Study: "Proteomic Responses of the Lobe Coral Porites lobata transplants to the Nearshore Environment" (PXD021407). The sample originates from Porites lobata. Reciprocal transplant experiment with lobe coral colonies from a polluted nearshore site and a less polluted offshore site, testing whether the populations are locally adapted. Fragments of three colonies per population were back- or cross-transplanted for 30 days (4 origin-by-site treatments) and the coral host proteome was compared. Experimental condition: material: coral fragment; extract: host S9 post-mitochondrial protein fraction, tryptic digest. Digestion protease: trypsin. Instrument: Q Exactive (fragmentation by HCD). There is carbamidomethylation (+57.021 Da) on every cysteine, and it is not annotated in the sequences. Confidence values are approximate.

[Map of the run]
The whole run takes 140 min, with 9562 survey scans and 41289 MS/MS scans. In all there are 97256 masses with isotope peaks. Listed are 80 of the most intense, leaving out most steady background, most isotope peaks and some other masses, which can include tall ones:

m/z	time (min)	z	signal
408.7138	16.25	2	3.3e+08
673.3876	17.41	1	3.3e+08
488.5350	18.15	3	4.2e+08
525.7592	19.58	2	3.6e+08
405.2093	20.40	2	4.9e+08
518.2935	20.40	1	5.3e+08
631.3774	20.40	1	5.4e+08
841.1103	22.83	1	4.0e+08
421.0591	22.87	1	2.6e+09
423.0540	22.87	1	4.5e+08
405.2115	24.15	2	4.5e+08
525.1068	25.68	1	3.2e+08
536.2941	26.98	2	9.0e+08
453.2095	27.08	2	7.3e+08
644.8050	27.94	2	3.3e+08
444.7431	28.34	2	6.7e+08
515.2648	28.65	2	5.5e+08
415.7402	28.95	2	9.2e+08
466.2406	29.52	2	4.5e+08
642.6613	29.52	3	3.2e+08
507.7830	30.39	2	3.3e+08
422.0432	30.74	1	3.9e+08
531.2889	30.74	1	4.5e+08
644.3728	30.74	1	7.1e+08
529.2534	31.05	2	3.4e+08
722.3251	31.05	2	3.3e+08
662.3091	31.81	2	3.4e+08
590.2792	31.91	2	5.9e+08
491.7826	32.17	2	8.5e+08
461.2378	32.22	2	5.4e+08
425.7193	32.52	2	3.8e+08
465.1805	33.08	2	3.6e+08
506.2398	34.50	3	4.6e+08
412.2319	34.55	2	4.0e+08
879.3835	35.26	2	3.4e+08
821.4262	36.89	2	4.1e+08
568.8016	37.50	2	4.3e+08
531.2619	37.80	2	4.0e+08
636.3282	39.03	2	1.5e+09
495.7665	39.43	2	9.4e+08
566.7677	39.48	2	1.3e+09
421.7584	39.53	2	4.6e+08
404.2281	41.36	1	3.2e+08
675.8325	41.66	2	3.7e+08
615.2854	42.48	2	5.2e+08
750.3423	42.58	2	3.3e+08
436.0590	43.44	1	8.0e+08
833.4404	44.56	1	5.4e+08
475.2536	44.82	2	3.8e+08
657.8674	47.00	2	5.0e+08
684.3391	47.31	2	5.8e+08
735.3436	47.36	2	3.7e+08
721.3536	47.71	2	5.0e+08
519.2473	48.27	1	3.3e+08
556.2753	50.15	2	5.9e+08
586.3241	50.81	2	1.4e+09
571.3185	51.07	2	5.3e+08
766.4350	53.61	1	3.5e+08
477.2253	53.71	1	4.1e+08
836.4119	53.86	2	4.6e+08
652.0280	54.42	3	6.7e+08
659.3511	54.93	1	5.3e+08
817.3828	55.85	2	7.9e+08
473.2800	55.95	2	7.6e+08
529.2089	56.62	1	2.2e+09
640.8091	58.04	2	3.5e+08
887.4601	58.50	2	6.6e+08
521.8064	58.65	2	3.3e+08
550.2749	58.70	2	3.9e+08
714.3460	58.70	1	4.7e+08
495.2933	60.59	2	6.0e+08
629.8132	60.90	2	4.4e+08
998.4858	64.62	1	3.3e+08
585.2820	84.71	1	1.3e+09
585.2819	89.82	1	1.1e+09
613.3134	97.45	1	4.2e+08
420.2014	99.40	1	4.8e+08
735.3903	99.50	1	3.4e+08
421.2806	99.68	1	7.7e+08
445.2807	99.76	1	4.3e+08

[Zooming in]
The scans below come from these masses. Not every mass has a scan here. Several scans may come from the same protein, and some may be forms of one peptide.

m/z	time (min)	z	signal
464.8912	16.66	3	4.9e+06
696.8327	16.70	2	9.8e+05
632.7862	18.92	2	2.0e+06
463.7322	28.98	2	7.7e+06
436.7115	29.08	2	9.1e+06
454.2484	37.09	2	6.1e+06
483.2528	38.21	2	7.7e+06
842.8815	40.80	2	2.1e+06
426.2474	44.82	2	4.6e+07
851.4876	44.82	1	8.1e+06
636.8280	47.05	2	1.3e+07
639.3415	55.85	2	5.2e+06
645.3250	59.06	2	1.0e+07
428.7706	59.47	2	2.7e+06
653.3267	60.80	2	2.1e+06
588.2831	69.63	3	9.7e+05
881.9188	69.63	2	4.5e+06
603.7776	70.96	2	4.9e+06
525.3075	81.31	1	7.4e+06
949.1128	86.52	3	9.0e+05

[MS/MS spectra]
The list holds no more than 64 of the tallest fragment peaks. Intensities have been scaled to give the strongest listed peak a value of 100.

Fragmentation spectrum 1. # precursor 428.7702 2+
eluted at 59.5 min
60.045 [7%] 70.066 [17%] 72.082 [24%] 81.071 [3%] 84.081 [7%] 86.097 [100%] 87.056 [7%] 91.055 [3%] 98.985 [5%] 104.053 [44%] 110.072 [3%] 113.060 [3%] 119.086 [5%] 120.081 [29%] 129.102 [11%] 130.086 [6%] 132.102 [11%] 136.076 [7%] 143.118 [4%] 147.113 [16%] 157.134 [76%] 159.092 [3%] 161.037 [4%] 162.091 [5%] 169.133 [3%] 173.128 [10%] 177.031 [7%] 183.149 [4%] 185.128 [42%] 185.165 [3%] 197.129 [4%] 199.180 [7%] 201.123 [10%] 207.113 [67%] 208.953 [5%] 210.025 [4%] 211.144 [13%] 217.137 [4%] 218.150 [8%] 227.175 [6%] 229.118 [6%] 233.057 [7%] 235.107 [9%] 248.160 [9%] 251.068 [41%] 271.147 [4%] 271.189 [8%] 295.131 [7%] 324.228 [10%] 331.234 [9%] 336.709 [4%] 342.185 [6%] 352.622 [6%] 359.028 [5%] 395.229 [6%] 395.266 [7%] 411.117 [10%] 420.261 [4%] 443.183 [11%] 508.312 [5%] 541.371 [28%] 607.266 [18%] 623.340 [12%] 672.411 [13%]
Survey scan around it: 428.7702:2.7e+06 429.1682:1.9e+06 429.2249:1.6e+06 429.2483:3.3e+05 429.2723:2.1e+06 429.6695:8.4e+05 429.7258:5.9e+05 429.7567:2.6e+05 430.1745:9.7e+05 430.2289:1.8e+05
What it could be:
#1 ALMPLLAK | 0.95
Identified fragments:
  86.097 immonium L/I
  157.134 a2
  104.053 immonium M
  185.128 b2
  541.371 y5
  70.066 immonium P
  147.113 y1
  211.144 int(PL)
  672.411 y6
  129.102 y1-H2O
  201.123 y2-NH3
  324.228 int(PLL)
  331.234 y3
  218.150 y2
  271.189 y5 2+
  395.266 int(PLLA)
  199.180 int(LL-CO)
  84.081 immonium K-NH3
  130.086 y1-NH3
  342.185 int(LMP)
  227.175 int(LL)
  183.149 int(PL-CO)
  336.709 y6 2+

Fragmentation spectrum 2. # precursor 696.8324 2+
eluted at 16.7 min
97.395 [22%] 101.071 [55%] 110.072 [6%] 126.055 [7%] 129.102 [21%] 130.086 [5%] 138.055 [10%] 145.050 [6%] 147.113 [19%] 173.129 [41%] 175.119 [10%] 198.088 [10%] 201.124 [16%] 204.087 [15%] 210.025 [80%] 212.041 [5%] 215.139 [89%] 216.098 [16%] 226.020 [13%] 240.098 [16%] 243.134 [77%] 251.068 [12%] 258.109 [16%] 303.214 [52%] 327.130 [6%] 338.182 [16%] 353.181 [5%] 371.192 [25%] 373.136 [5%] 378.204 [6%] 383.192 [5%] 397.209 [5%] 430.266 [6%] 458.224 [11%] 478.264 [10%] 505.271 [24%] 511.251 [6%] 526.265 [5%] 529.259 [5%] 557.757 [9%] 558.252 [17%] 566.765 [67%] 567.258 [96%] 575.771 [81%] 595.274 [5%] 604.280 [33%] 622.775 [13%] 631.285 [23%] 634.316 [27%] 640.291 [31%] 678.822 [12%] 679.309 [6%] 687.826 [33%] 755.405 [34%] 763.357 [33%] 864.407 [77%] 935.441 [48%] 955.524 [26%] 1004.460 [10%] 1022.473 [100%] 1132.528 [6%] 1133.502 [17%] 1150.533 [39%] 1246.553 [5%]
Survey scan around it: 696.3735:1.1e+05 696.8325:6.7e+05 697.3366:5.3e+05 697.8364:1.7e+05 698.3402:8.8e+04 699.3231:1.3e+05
What it could be:
#1 LEQSATEESDRK | 0.99
Identified fragments:
  1022.473 y9
  567.258 y10-NH3 2+
  215.139 a2
  575.771 y10 2+
  243.134 b2
  864.407 y7
  566.765 y10-H2O 2+
  101.071 immonium Q
  303.214 y2
  935.441 y8
  1150.533 y10
  687.826 p-H2O 2+
  763.357 y6
  640.291 y11 2+
  634.316 y5
  371.192 b3
  505.271 y4
  631.285 y11-H2O 2+
  129.102 y1-H2O
  147.113 y1
  1133.502 y10-NH3
  216.098 int(QS)
  258.109 int(EQ)
  240.098 int(EQ-H2O)
  458.224 b4
  198.088 int(QS-H2O)
  1004.460 y9-H2O
  511.251 b5-H2O
  1132.528 y10-H2O
  130.086 y1-NH3
  529.259 b5
  353.181 b3-H2O
  1246.553 b11

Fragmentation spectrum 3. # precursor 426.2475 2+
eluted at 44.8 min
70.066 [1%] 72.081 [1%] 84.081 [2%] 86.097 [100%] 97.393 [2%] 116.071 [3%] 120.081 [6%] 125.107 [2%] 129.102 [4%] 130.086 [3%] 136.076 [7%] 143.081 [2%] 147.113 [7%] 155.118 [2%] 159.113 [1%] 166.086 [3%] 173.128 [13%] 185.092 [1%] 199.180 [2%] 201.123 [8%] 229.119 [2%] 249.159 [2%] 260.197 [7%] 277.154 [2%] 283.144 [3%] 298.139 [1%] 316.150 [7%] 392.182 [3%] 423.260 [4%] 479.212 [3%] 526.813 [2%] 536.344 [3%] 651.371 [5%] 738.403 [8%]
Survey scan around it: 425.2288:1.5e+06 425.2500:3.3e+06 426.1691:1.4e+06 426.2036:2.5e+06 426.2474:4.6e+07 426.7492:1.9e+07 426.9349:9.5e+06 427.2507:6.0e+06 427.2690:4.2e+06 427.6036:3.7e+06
What it could be:
#1 ISDYILK | 0.99
Identified fragments:
  86.097 immonium L/I
  173.128 a2
  738.403 y6
  201.123 b2
  316.150 b3
  136.076 immonium Y
  147.113 y1
  260.197 y2
  651.371 y5
  129.102 y1-H2O
  479.212 b4
  536.344 y4
  130.086 y1-NH3
  392.182 int(DYI)
  84.081 immonium K-NH3
  277.154 int(YI)
  249.159 int(YI-CO)
  298.139 b3-H2O

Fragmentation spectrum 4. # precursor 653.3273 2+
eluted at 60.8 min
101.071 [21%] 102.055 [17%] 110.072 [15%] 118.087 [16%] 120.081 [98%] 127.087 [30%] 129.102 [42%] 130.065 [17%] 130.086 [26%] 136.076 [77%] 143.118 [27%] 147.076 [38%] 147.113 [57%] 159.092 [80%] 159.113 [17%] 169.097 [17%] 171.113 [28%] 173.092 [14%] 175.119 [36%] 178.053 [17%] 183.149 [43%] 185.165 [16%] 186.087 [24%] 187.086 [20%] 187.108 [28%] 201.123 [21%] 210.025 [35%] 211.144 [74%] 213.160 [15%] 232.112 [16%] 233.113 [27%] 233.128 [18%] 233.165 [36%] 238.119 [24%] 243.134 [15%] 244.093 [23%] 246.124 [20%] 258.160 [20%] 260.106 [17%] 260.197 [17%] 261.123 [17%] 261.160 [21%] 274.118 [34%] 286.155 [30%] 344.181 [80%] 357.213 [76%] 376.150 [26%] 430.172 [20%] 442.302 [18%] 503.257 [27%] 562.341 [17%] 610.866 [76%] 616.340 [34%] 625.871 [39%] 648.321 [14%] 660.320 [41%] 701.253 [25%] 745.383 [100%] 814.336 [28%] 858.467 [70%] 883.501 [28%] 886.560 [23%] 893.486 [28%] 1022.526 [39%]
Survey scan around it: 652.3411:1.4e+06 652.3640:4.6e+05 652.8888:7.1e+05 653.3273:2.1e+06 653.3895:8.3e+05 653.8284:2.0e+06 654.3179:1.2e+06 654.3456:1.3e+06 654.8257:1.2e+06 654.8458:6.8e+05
What it could be:
#1 SSSWIELAQER | 0.99
Identified fragments:
  745.383 y6
  159.092 immonium W
  858.467 y7
  147.076 a2
  175.119 y1
  616.340 y5
  503.257 y4
  244.093 b3-H2O
  101.071 immonium Q
  430.172 b4-H2O
  102.055 immonium E

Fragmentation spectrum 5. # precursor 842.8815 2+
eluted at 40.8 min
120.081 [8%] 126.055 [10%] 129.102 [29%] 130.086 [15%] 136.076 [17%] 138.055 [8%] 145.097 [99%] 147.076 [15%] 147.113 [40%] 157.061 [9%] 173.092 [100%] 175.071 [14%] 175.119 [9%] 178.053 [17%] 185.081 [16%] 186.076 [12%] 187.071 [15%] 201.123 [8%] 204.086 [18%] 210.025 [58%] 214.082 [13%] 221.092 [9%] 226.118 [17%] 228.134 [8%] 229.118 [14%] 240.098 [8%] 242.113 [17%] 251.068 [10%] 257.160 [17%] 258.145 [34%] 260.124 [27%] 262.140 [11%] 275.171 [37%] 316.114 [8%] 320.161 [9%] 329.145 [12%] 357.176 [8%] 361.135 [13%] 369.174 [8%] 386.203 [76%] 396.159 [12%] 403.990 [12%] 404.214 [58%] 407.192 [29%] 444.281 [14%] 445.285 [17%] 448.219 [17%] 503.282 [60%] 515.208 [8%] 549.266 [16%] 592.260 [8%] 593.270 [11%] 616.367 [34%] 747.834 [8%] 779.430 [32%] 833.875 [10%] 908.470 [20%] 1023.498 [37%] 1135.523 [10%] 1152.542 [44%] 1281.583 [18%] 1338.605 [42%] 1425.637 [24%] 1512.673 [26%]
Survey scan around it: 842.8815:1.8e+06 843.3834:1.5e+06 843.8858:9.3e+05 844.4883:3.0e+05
What it could be:
#1 TASSGEEDEYLVEQK | 0.99
Identified fragments:
  173.092 b2
  145.097 a2
  386.203 y3-H2O
  503.282 y4
  404.214 y3
  1152.542 y9
  1338.605 y11
  147.113 y1
  275.171 y2
  1023.498 y8
  616.367 y5
  258.145 y2-NH3
  779.430 y6
  129.102 y1-H2O
  260.124 b3
  1512.673 y13
  1425.637 y12
  908.470 y7
  1281.583 y10
  136.076 immonium Y
  242.113 b3-H2O
  257.160 y2-H2O
  187.071 int(GE)
  130.086 y1-NH3
  147.076 int(SS-CO)
  175.071 int(SS)
  229.118 int(VE)
  361.135 int(SSGE)
  329.145 b4-H2O
  1135.523 y9-NH3
  833.875 p-H2O 2+
  157.061 int(SS-H2O)
  316.114 int(GEE)
  515.208 b6-H2O
  357.176 int(VEQ)
  747.834 y13-H2O 2+
  201.123 int(VE-CO)

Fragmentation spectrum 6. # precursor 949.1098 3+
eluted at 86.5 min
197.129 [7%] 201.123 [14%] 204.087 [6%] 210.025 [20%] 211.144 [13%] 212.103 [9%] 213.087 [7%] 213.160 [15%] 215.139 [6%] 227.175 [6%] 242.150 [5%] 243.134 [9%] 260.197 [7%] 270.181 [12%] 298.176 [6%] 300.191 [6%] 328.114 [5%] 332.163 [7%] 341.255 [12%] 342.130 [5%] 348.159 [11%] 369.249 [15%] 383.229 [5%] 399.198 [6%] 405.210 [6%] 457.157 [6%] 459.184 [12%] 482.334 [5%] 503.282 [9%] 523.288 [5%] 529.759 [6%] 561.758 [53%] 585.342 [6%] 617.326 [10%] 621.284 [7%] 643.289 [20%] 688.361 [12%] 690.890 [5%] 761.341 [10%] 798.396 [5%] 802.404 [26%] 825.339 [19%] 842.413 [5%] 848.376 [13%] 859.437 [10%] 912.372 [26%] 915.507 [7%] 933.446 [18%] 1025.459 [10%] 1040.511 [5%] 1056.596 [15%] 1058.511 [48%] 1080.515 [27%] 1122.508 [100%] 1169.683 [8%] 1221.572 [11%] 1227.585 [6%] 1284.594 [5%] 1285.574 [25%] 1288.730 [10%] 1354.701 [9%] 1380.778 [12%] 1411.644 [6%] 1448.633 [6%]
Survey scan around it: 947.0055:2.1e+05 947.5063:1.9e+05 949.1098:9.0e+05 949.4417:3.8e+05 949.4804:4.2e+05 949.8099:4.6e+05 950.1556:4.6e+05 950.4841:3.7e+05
What it could be:
#1 SLM[Oxidation]IGNNIIEDTENGFFMNANDQIK with an M+1 precursor | 0.55
#2 SLM[Oxidation]IGNNIIEDTEN[Deamidated]GFFMNANDQIK | 0.40
The 1 Da shift has two readings: isotope or deamidation.
Identified fragments (best match):
  1080.515 y9
  802.404 y7
  933.446 y8
  201.123 b2
  688.361 y6
  348.159 b3
  617.326 y5
  859.437 b8
  503.282 y4
  260.197 y2
  1227.585 y10
  842.413 b8-NH3
  1284.594 y11

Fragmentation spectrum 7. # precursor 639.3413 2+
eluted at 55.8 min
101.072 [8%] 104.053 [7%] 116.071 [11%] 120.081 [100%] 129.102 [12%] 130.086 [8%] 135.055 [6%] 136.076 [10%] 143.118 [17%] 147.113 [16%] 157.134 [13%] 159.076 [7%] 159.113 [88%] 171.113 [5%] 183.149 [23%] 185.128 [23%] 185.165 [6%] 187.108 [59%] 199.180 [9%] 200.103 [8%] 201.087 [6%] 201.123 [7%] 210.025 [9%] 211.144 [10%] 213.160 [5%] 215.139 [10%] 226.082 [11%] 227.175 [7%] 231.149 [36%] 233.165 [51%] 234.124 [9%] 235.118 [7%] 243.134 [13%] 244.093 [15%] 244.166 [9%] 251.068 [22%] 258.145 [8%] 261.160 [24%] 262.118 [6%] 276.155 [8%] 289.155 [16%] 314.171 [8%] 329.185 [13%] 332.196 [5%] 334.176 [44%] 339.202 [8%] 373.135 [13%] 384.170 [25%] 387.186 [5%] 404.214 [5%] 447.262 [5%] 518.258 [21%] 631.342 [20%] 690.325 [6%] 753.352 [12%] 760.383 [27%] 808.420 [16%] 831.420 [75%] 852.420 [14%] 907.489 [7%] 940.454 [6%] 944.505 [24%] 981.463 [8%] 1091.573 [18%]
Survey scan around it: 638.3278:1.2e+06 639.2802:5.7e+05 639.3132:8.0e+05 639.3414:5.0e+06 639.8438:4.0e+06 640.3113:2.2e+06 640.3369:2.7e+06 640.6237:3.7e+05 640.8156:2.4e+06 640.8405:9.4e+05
What it could be:
#1 SVFLAEINQEK | 0.99
Identified fragments:
  120.081 immonium F
  159.113 a2
  831.420 y7
  187.108 b2
  233.165 int(FL-CO)
  334.176 b3
  760.383 y6
  944.505 y8
  261.160 int(FL)
  185.128 int(LA)
  518.258 y4
  631.342 y5
  1091.573 y9
  147.113 y1
  243.134 int(EI)
  157.134 int(LA-CO)
  129.102 y1-H2O
  215.139 int(EI-CO)
  276.155 y2
  130.086 y1-NH3
  258.145 y2-H2O
  314.171 int(LAE)
  101.072 immonium Q
  201.087 int(AE)
  387.186 y3-NH3
  447.262 b4
  404.214 y3
  332.196 int(FLA)

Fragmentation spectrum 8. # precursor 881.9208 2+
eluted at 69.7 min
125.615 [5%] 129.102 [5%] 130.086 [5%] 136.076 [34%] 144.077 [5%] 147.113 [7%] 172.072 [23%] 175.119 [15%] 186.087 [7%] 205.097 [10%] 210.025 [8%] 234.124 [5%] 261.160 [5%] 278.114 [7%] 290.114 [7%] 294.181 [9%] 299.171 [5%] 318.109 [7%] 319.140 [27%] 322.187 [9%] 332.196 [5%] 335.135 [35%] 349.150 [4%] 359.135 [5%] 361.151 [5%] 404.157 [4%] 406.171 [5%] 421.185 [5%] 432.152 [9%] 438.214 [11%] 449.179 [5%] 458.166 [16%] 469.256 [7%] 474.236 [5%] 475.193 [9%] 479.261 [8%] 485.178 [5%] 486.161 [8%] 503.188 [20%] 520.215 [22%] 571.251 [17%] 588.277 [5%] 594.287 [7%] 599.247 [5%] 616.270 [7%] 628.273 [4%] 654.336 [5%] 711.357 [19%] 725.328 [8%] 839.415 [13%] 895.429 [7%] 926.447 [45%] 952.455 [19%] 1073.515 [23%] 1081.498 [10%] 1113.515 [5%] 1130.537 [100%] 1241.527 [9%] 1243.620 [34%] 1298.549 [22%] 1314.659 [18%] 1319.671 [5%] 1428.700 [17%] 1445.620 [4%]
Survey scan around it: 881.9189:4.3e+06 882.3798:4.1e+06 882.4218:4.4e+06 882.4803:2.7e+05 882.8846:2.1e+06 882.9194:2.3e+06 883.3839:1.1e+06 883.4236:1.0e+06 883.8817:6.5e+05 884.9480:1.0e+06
What it could be:
#1 NGYNALGFSQGGQFFR | 0.99
Identified fragments:
  1130.537 y10
  926.447 y8
  335.135 b3
  136.076 immonium Y
  1243.620 y11
  1073.515 y9
  172.072 b2
  520.215 b5
  503.188 b5-NH3
  711.357 y6
  1314.659 y12
  1428.700 y13
  175.119 y1
  839.415 y7
  432.152 b4-NH3
  322.187 y2
  278.114 int(YN)
  469.256 y3
  616.270 b6-NH3
  186.087 int(NA)
  318.109 b3-NH3
  654.336 y5
  406.171 int(GYNA)
  421.185 a4
  449.179 b4
  299.171 int(NAL)
  144.077 a2
  1113.515 y10-NH3
  349.150 int(YNA)
Probably mixed in: FGNFGCEGGLMDNAFK/2 at m/z 882.38, with y1 147.113, b2 205.097, y2 294.181, b3 319.140, y4 479.261, y5 594.287, y6 725.328, y8 895.429, y9 952.455, y10 1081.498, y11 1241.527, y12 1298.549, y13 1445.620

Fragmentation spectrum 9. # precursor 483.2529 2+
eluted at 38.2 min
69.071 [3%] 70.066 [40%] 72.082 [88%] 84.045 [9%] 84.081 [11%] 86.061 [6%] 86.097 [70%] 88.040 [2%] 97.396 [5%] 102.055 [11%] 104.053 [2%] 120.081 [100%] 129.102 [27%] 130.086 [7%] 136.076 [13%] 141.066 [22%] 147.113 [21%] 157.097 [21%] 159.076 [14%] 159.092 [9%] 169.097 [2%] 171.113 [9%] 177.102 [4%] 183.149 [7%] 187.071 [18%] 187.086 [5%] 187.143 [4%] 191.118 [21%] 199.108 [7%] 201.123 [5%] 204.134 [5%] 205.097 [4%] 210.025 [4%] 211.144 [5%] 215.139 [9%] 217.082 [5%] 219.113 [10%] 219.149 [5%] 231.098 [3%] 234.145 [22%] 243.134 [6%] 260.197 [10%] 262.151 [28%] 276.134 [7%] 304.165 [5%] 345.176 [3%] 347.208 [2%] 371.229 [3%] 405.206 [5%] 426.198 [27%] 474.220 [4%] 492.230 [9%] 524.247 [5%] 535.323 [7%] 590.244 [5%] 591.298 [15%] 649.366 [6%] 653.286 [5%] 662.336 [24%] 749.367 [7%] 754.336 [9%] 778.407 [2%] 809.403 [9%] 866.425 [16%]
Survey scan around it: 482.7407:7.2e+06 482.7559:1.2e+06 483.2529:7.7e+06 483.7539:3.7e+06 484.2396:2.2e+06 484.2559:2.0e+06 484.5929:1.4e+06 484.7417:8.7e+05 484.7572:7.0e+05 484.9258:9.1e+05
What it could be:
#1 VGFAVEESK | 0.99
Identified fragments:
  120.081 immonium F
  72.082 immonium V
  129.102 a2
  662.336 y6
  234.145 y2
  191.118 int(FA-CO)
  147.113 y1
  157.097 b2
  866.425 y8
  591.298 y5
  84.081 immonium K-NH3
  102.055 immonium E
  219.113 int(FA)
  809.403 y7
  171.113 int(AV)
  84.045 immonium E-H2O
  492.230 y4
  276.134 int(GFA)
  130.086 y1-NH3
  304.165 b3
  217.082 int(ES)
  405.206 y7 2+
  205.097 int(GF)
  474.220 y4-H2O
  177.102 int(GF-CO)
  345.176 y3-H2O

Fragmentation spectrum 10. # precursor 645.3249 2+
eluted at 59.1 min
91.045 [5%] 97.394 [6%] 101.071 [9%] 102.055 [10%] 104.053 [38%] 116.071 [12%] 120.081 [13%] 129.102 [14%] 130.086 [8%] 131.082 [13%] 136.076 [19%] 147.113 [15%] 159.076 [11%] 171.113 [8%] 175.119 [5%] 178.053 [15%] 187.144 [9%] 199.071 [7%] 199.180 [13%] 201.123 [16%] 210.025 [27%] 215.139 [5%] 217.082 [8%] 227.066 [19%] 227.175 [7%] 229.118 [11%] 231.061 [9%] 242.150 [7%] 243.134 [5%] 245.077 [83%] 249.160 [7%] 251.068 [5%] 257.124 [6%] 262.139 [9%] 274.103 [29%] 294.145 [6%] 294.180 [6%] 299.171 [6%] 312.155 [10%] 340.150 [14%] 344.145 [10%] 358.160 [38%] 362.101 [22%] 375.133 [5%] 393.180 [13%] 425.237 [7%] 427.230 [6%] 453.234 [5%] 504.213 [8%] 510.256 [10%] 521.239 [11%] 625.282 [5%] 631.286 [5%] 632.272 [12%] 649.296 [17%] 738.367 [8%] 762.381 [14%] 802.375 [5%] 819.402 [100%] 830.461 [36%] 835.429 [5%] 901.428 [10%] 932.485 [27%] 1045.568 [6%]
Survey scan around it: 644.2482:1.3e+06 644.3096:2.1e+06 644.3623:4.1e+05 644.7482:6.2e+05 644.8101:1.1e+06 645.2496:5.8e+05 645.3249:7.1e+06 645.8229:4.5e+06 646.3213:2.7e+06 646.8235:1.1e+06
What it could be:
#1 EDLLGLQQMDK | 0.99
Identified fragments:
  819.402 y7
  245.077 b2
  104.053 immonium M
  358.160 b3
  932.485 y8
  227.066 b2-H2O
  649.296 y5
  201.123 int(DL-CO)
  147.113 y1
  762.381 y6
  129.102 y1-H2O
  340.150 b3-H2O
  199.180 int(LL-CO)
  393.180 y3
  632.272 y5-NH3
  521.239 y4
  229.118 int(DL)
  510.256 b5-H2O
  102.055 a1
  262.139 y2
  101.071 immonium Q
  171.113 int(LG)
  504.213 y4-NH3
  217.082 a2
  130.086 y1-NH3
  242.150 int(LQ)
  227.175 int(LL)
  427.230 int(GLQQ)
  257.124 int(QQ)
  299.171 int(GLQ)
  1045.568 y9
  375.133 int(QMD)
  631.286 y5-H2O
  453.234 b4-H2O
  802.375 y7-NH3

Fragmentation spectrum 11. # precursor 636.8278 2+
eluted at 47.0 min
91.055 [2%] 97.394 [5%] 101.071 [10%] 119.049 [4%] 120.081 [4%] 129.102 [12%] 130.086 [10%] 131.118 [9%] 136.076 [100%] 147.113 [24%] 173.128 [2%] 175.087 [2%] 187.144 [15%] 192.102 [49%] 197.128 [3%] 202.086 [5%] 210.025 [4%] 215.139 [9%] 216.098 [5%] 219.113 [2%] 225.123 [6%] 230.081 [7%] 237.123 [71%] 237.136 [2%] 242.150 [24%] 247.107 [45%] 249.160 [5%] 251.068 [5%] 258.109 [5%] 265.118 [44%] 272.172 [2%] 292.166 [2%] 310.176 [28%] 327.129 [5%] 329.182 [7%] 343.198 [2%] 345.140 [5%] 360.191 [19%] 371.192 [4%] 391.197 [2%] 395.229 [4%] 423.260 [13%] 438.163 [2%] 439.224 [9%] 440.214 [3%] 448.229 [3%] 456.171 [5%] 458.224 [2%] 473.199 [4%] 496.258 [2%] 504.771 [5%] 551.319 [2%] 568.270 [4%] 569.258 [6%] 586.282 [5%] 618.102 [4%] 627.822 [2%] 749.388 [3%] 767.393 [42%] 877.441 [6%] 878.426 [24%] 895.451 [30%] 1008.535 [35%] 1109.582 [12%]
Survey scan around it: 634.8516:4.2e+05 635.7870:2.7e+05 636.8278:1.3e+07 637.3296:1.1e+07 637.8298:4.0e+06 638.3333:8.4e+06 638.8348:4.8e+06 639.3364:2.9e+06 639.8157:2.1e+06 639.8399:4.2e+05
What it could be:
#1 YTLQESQLYK | 0.99
Identified fragments:
  136.076 immonium Y
  237.123 a2
  247.107 b2-H2O
  265.118 b2
  767.393 y6
  1008.535 y8
  895.451 y7
  310.176 y2
  147.113 y1
  242.150 int(LQ)
  878.426 y7-NH3
  360.191 b3-H2O
  187.144 int(TL-CO)
  423.260 y3
  1109.582 y9
  129.102 y1-H2O
  130.086 y1-NH3
  101.071 immonium Q
  439.224 y7-H2O 2+
  215.139 int(TL)
  329.182 int(SQL)
  877.441 y7-H2O
  345.140 int(QES)
  327.129 int(QES-H2O)
  258.109 int(QE)
  216.098 int(SQ)
  504.771 y8 2+
  473.199 int(QESQ)
  371.192 int(LQE)
  749.388 y6-H2O
  197.128 int(TL-H2O)
  448.229 y7 2+
  458.224 int(LQES)
  551.319 y4
  496.258 y8-NH3 2+
  343.198 int(TLQ)
  292.166 y2-H2O
  627.822 p-H2O 2+

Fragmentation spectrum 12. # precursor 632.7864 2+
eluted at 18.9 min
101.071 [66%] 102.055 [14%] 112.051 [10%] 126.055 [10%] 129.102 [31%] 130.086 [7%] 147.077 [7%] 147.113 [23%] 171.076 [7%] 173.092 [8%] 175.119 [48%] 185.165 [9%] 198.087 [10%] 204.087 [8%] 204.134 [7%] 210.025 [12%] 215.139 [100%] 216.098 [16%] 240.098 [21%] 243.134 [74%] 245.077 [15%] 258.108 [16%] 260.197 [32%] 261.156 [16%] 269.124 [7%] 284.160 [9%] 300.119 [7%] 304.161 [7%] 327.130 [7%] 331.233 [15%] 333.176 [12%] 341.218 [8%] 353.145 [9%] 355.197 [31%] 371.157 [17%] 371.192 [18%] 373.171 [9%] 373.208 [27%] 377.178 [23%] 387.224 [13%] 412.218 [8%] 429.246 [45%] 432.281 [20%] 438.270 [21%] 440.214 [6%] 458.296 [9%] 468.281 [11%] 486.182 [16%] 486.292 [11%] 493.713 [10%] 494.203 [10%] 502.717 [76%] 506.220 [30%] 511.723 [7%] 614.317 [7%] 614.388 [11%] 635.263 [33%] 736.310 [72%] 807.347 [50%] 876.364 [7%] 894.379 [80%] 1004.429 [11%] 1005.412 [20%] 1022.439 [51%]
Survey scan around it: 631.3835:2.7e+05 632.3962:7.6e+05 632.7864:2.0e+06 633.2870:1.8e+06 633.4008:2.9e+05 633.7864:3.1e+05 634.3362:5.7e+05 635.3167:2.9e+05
Relative to scan 2, the neutral mass is about 128.09 Da lighter. Shared peaks include that scan's b2 and b3. Moved by the same mass: scan 2's y2 to 175.119 (y1 here), y4 to 377.178 (y3 here), y5 to 506.220 (y4 here), y6 to 635.263 (y5 here), y7 to 736.310 (y6 here).
What it could be:
#1 LEQSATEESDR | 0.99
Identified fragments:
  215.139 a2
  894.379 y8
  502.717 y9-H2O 2+
  243.134 b2
  736.310 y6
  101.071 immonium Q
  1022.439 y9
  807.347 y7
  175.119 y1
  635.263 y5
  506.220 y4
  377.178 y3
  240.098 int(EQ-H2O)
  1005.412 y9-NH3
  371.192 b3
  216.098 int(QS)
  258.108 int(EQ)
  102.055 immonium E
  1004.429 y9-H2O
  198.087 int(QS-H2O)
  173.092 int(AT)
  511.723 y9 2+
  876.364 y8-H2O
  440.214 b4-H2O

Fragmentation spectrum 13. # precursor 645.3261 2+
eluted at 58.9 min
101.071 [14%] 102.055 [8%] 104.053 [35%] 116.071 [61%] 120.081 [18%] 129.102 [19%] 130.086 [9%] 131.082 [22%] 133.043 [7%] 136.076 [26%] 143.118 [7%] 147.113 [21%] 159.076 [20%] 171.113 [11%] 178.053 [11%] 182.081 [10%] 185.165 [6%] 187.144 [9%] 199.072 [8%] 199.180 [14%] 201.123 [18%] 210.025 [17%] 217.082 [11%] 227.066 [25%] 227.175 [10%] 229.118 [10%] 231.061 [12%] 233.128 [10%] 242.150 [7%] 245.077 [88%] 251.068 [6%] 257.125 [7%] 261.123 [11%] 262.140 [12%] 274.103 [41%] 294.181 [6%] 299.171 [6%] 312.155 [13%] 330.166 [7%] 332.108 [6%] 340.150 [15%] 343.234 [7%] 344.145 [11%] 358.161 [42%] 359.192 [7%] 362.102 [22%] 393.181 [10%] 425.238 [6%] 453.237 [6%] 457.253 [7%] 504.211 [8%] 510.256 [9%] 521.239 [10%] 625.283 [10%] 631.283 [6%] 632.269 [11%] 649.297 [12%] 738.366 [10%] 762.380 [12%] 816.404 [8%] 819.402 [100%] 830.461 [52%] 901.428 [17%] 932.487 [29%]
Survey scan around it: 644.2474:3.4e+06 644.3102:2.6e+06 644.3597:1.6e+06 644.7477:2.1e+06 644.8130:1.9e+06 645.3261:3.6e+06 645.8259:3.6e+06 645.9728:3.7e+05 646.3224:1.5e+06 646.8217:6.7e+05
The same precursor as scan 10 and at about the same time. Shared peaks include scan 10's y1, y2, y3, y4, y5, y6, y7 and y8.
What it could be:
#1 EDLLGLQQMDK | 0.99
Identified fragments:
  819.402 y7
  245.077 b2
  358.161 b3
  104.053 immonium M
  932.487 y8
  227.066 b2-H2O
  147.113 y1
  129.102 y1-H2O
  201.123 int(DL-CO)
  340.150 b3-H2O
  101.071 immonium Q
  199.180 int(LL-CO)
  762.380 y6
  262.140 y2
  649.297 y5
  632.269 y5-NH3
  217.082 a2
  171.113 int(LG)
  227.175 int(LL)
  521.239 y4
  393.181 y3
  229.118 int(DL)
  130.086 y1-NH3
  510.256 b5-H2O
  102.055 a1
  504.211 y4-NH3
  257.125 int(QQ)
  330.166 a3
  143.118 int(LG-CO)
  242.150 int(LQ)
  299.171 int(GLQ)
  631.283 y5-H2O
  453.237 b4-H2O
Probably mixed in: SADIYLSDEFK/2 at m/z 644.31, with b2 159.076, b3 274.103, y2 294.181, y5 625.283, y6 738.366, y7 901.428

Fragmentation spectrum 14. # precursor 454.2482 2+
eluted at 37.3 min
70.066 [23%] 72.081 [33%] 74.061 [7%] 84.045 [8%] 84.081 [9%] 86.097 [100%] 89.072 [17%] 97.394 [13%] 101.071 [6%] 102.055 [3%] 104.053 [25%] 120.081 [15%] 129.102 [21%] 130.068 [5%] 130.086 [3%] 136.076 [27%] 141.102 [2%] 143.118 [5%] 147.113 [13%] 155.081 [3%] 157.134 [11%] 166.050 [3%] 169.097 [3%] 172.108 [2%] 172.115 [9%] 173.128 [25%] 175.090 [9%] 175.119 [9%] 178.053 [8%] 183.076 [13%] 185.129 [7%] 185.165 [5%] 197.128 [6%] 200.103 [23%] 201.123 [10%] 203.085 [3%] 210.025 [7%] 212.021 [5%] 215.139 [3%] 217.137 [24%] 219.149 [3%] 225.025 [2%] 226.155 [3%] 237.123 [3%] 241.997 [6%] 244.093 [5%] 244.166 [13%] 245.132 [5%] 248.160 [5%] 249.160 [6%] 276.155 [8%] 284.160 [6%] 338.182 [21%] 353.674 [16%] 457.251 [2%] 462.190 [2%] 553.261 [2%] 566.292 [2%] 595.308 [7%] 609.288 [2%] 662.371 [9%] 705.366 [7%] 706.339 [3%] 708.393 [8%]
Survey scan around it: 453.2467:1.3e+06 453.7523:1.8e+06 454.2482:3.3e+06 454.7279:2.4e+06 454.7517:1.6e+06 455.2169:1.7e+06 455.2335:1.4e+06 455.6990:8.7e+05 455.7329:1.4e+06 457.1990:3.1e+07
What it could be:
#1 AQIEAFTK | 0.55
Identified fragments:
  86.097 immonium L/I
  200.103 b2
  129.102 y1-H2O
  120.081 immonium F
  147.113 y1
  183.076 b2-NH3
  84.081 immonium K-NH3
  708.393 y6
  84.045 immonium E-H2O
  595.308 y5
  74.061 immonium T
  101.071 immonium Q
  248.160 y2
  130.086 y1-NH3
  102.055 immonium E
  172.108 a2

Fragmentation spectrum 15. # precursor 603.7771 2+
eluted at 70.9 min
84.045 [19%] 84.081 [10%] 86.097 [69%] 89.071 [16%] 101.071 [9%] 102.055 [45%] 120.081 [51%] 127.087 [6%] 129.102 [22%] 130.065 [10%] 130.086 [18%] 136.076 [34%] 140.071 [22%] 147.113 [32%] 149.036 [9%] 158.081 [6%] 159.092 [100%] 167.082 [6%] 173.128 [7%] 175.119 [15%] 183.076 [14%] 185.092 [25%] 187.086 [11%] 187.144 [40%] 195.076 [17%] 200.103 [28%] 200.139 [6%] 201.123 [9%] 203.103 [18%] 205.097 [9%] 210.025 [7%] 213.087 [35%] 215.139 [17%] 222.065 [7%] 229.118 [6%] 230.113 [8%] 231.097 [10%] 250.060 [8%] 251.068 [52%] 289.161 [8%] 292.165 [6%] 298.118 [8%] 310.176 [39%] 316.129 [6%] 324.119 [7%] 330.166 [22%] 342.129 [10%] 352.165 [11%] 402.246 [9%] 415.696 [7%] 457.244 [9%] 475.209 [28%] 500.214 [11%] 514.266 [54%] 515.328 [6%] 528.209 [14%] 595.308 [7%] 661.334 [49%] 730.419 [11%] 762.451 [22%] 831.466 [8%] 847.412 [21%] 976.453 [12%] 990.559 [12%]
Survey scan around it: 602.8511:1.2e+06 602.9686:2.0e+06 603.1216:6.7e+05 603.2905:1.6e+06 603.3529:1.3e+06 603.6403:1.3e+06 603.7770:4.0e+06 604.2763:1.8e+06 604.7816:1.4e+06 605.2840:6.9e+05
What it could be:
#1 ETEWFGFYK | 0.99
Identified fragments:
  159.092 immonium W
  514.266 y4
  120.081 immonium F
  661.334 y5
  102.055 a1
  310.176 y2
  213.087 b2-H2O
  136.076 immonium Y
  147.113 y1
  129.102 y1-H2O
  847.412 y6
  84.045 immonium E-H2O
  130.086 y1-NH3
  203.103 a2
  528.209 b4-H2O
  976.453 y7
  352.165 int(FGF)
  231.097 b2
  84.081 immonium K-NH3
  342.129 b3-H2O
  457.244 y3
  205.097 int(FG)
  298.118 int(EW-H2O)
  415.696 y6-NH3 2+
  292.165 y2-H2O
  316.129 int(EW)

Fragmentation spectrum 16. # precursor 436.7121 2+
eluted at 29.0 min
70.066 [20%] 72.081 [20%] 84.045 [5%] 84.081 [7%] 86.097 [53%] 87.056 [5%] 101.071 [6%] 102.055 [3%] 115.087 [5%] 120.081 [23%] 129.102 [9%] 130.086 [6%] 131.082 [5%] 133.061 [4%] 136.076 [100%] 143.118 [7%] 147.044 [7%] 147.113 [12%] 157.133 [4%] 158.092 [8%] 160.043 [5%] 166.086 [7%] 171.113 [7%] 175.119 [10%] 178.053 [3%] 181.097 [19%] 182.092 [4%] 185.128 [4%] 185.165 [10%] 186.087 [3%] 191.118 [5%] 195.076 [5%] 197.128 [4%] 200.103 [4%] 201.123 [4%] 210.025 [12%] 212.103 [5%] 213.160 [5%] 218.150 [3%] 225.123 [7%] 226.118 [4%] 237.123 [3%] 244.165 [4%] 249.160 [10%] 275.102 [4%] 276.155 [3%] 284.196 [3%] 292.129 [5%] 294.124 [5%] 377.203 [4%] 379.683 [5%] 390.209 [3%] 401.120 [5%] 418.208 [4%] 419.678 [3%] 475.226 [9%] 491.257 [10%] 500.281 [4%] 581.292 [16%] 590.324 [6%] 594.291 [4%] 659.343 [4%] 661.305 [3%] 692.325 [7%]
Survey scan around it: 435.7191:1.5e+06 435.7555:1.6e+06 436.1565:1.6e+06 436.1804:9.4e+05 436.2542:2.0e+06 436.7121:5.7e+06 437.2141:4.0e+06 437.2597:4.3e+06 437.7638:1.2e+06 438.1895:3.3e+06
What it could be:
#1 YQGFTEK | 0.95
Identified fragments:
  136.076 immonium Y
  120.081 immonium F
  581.292 y5
  147.113 y1
  129.102 y1-H2O
  692.325 y6-NH3
  84.081 immonium K-NH3
  101.071 immonium Q
  130.086 y1-NH3
  292.129 b2
  84.045 immonium E-H2O
  275.102 b2-NH3
  377.203 y3
  276.155 y2
  102.055 immonium E

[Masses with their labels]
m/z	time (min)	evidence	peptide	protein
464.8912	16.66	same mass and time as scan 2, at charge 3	LEQSATEESDRK	ADP-ribosylhydrolase ARH3 (A0ABN8N969)
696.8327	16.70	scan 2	LEQSATEESDRK	ADP-ribosylhydrolase ARH3 (A0ABN8N969)
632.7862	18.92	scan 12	LEQSATEESDR	ADP-ribosylhydrolase ARH3 (A0ABN8N969)
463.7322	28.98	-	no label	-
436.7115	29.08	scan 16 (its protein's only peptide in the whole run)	YQGFTEK	Uncharacterized protein (A0ABN8PKJ5) (rests on one peptide)
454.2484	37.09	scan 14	AQIEAFTK (uncertain)	Deoxyribonuclease TATDN1 (A0ABN8NG55), if the peptide is right
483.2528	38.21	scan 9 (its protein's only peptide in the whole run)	VGFAVEESK	Uncharacterized protein (A0ABN8P0S3) (rests on one peptide)
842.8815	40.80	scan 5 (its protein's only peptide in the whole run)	TASSGEEDEYLVEQK	Coiled-coil domain-containing protein 93 (A0ABN8QS38) (rests on one peptide)
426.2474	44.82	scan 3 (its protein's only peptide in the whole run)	ISDYILK	Polycystic kidney disease protein 1-like 2 (A0ABN8QYC6) (rests on one peptide)
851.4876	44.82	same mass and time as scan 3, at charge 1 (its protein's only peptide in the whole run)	ISDYILK	Polycystic kidney disease protein 1-like 2 (A0ABN8QYC6) (rests on one peptide)
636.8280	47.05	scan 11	YTLQESQLYK	Palmitoyl-protein thioesterase 1 (A0ABN8NIB5)
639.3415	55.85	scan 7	SVFLAEINQEK	Palmitoyl-protein thioesterase 1 (A0ABN8NIB5)
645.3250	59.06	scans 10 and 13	EDLLGLQQMDK	Palmitoyl-protein thioesterase 1 (A0ABN8NIB5)
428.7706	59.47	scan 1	ALMPLLAK	Acyl-coenzyme A oxidase (A0ABN8R787)
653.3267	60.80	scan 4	SSSWIELAQER	Deoxyribonuclease TATDN1 (A0ABN8NG55)
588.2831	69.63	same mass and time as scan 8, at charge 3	NGYNALGFSQGGQFFR	Palmitoyl-protein thioesterase 1 (A0ABN8NIB5)
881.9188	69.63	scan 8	NGYNALGFSQGGQFFR	Palmitoyl-protein thioesterase 1 (A0ABN8NIB5)
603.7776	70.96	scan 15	ETEWFGFYK	Palmitoyl-protein thioesterase 1 (A0ABN8NIB5)
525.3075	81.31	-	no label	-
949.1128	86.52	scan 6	SLM[Oxidation]IGNNIIEDTENGFFMNANDQIK with an M+1 precursor (uncertain)	Palmitoyl-protein thioesterase 1 (A0ABN8NIB5)

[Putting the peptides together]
- Scans 2 and 12: 2 peptides of ADP-ribosylhydrolase ARH3 (PLOB_00002606, A0ABN8N969). These scans cover residues 204-215 of its 346 residues.
- Scans 6, 7, 8, 10, 11, 13 and 15: 6 peptides of Palmitoyl-protein thioesterase 1 (PLOB_00017818, A0ABN8NIB5). These scans cover residues 61-85, 99-114, 193-203, 234-242 and 250-270 of its 300 residues.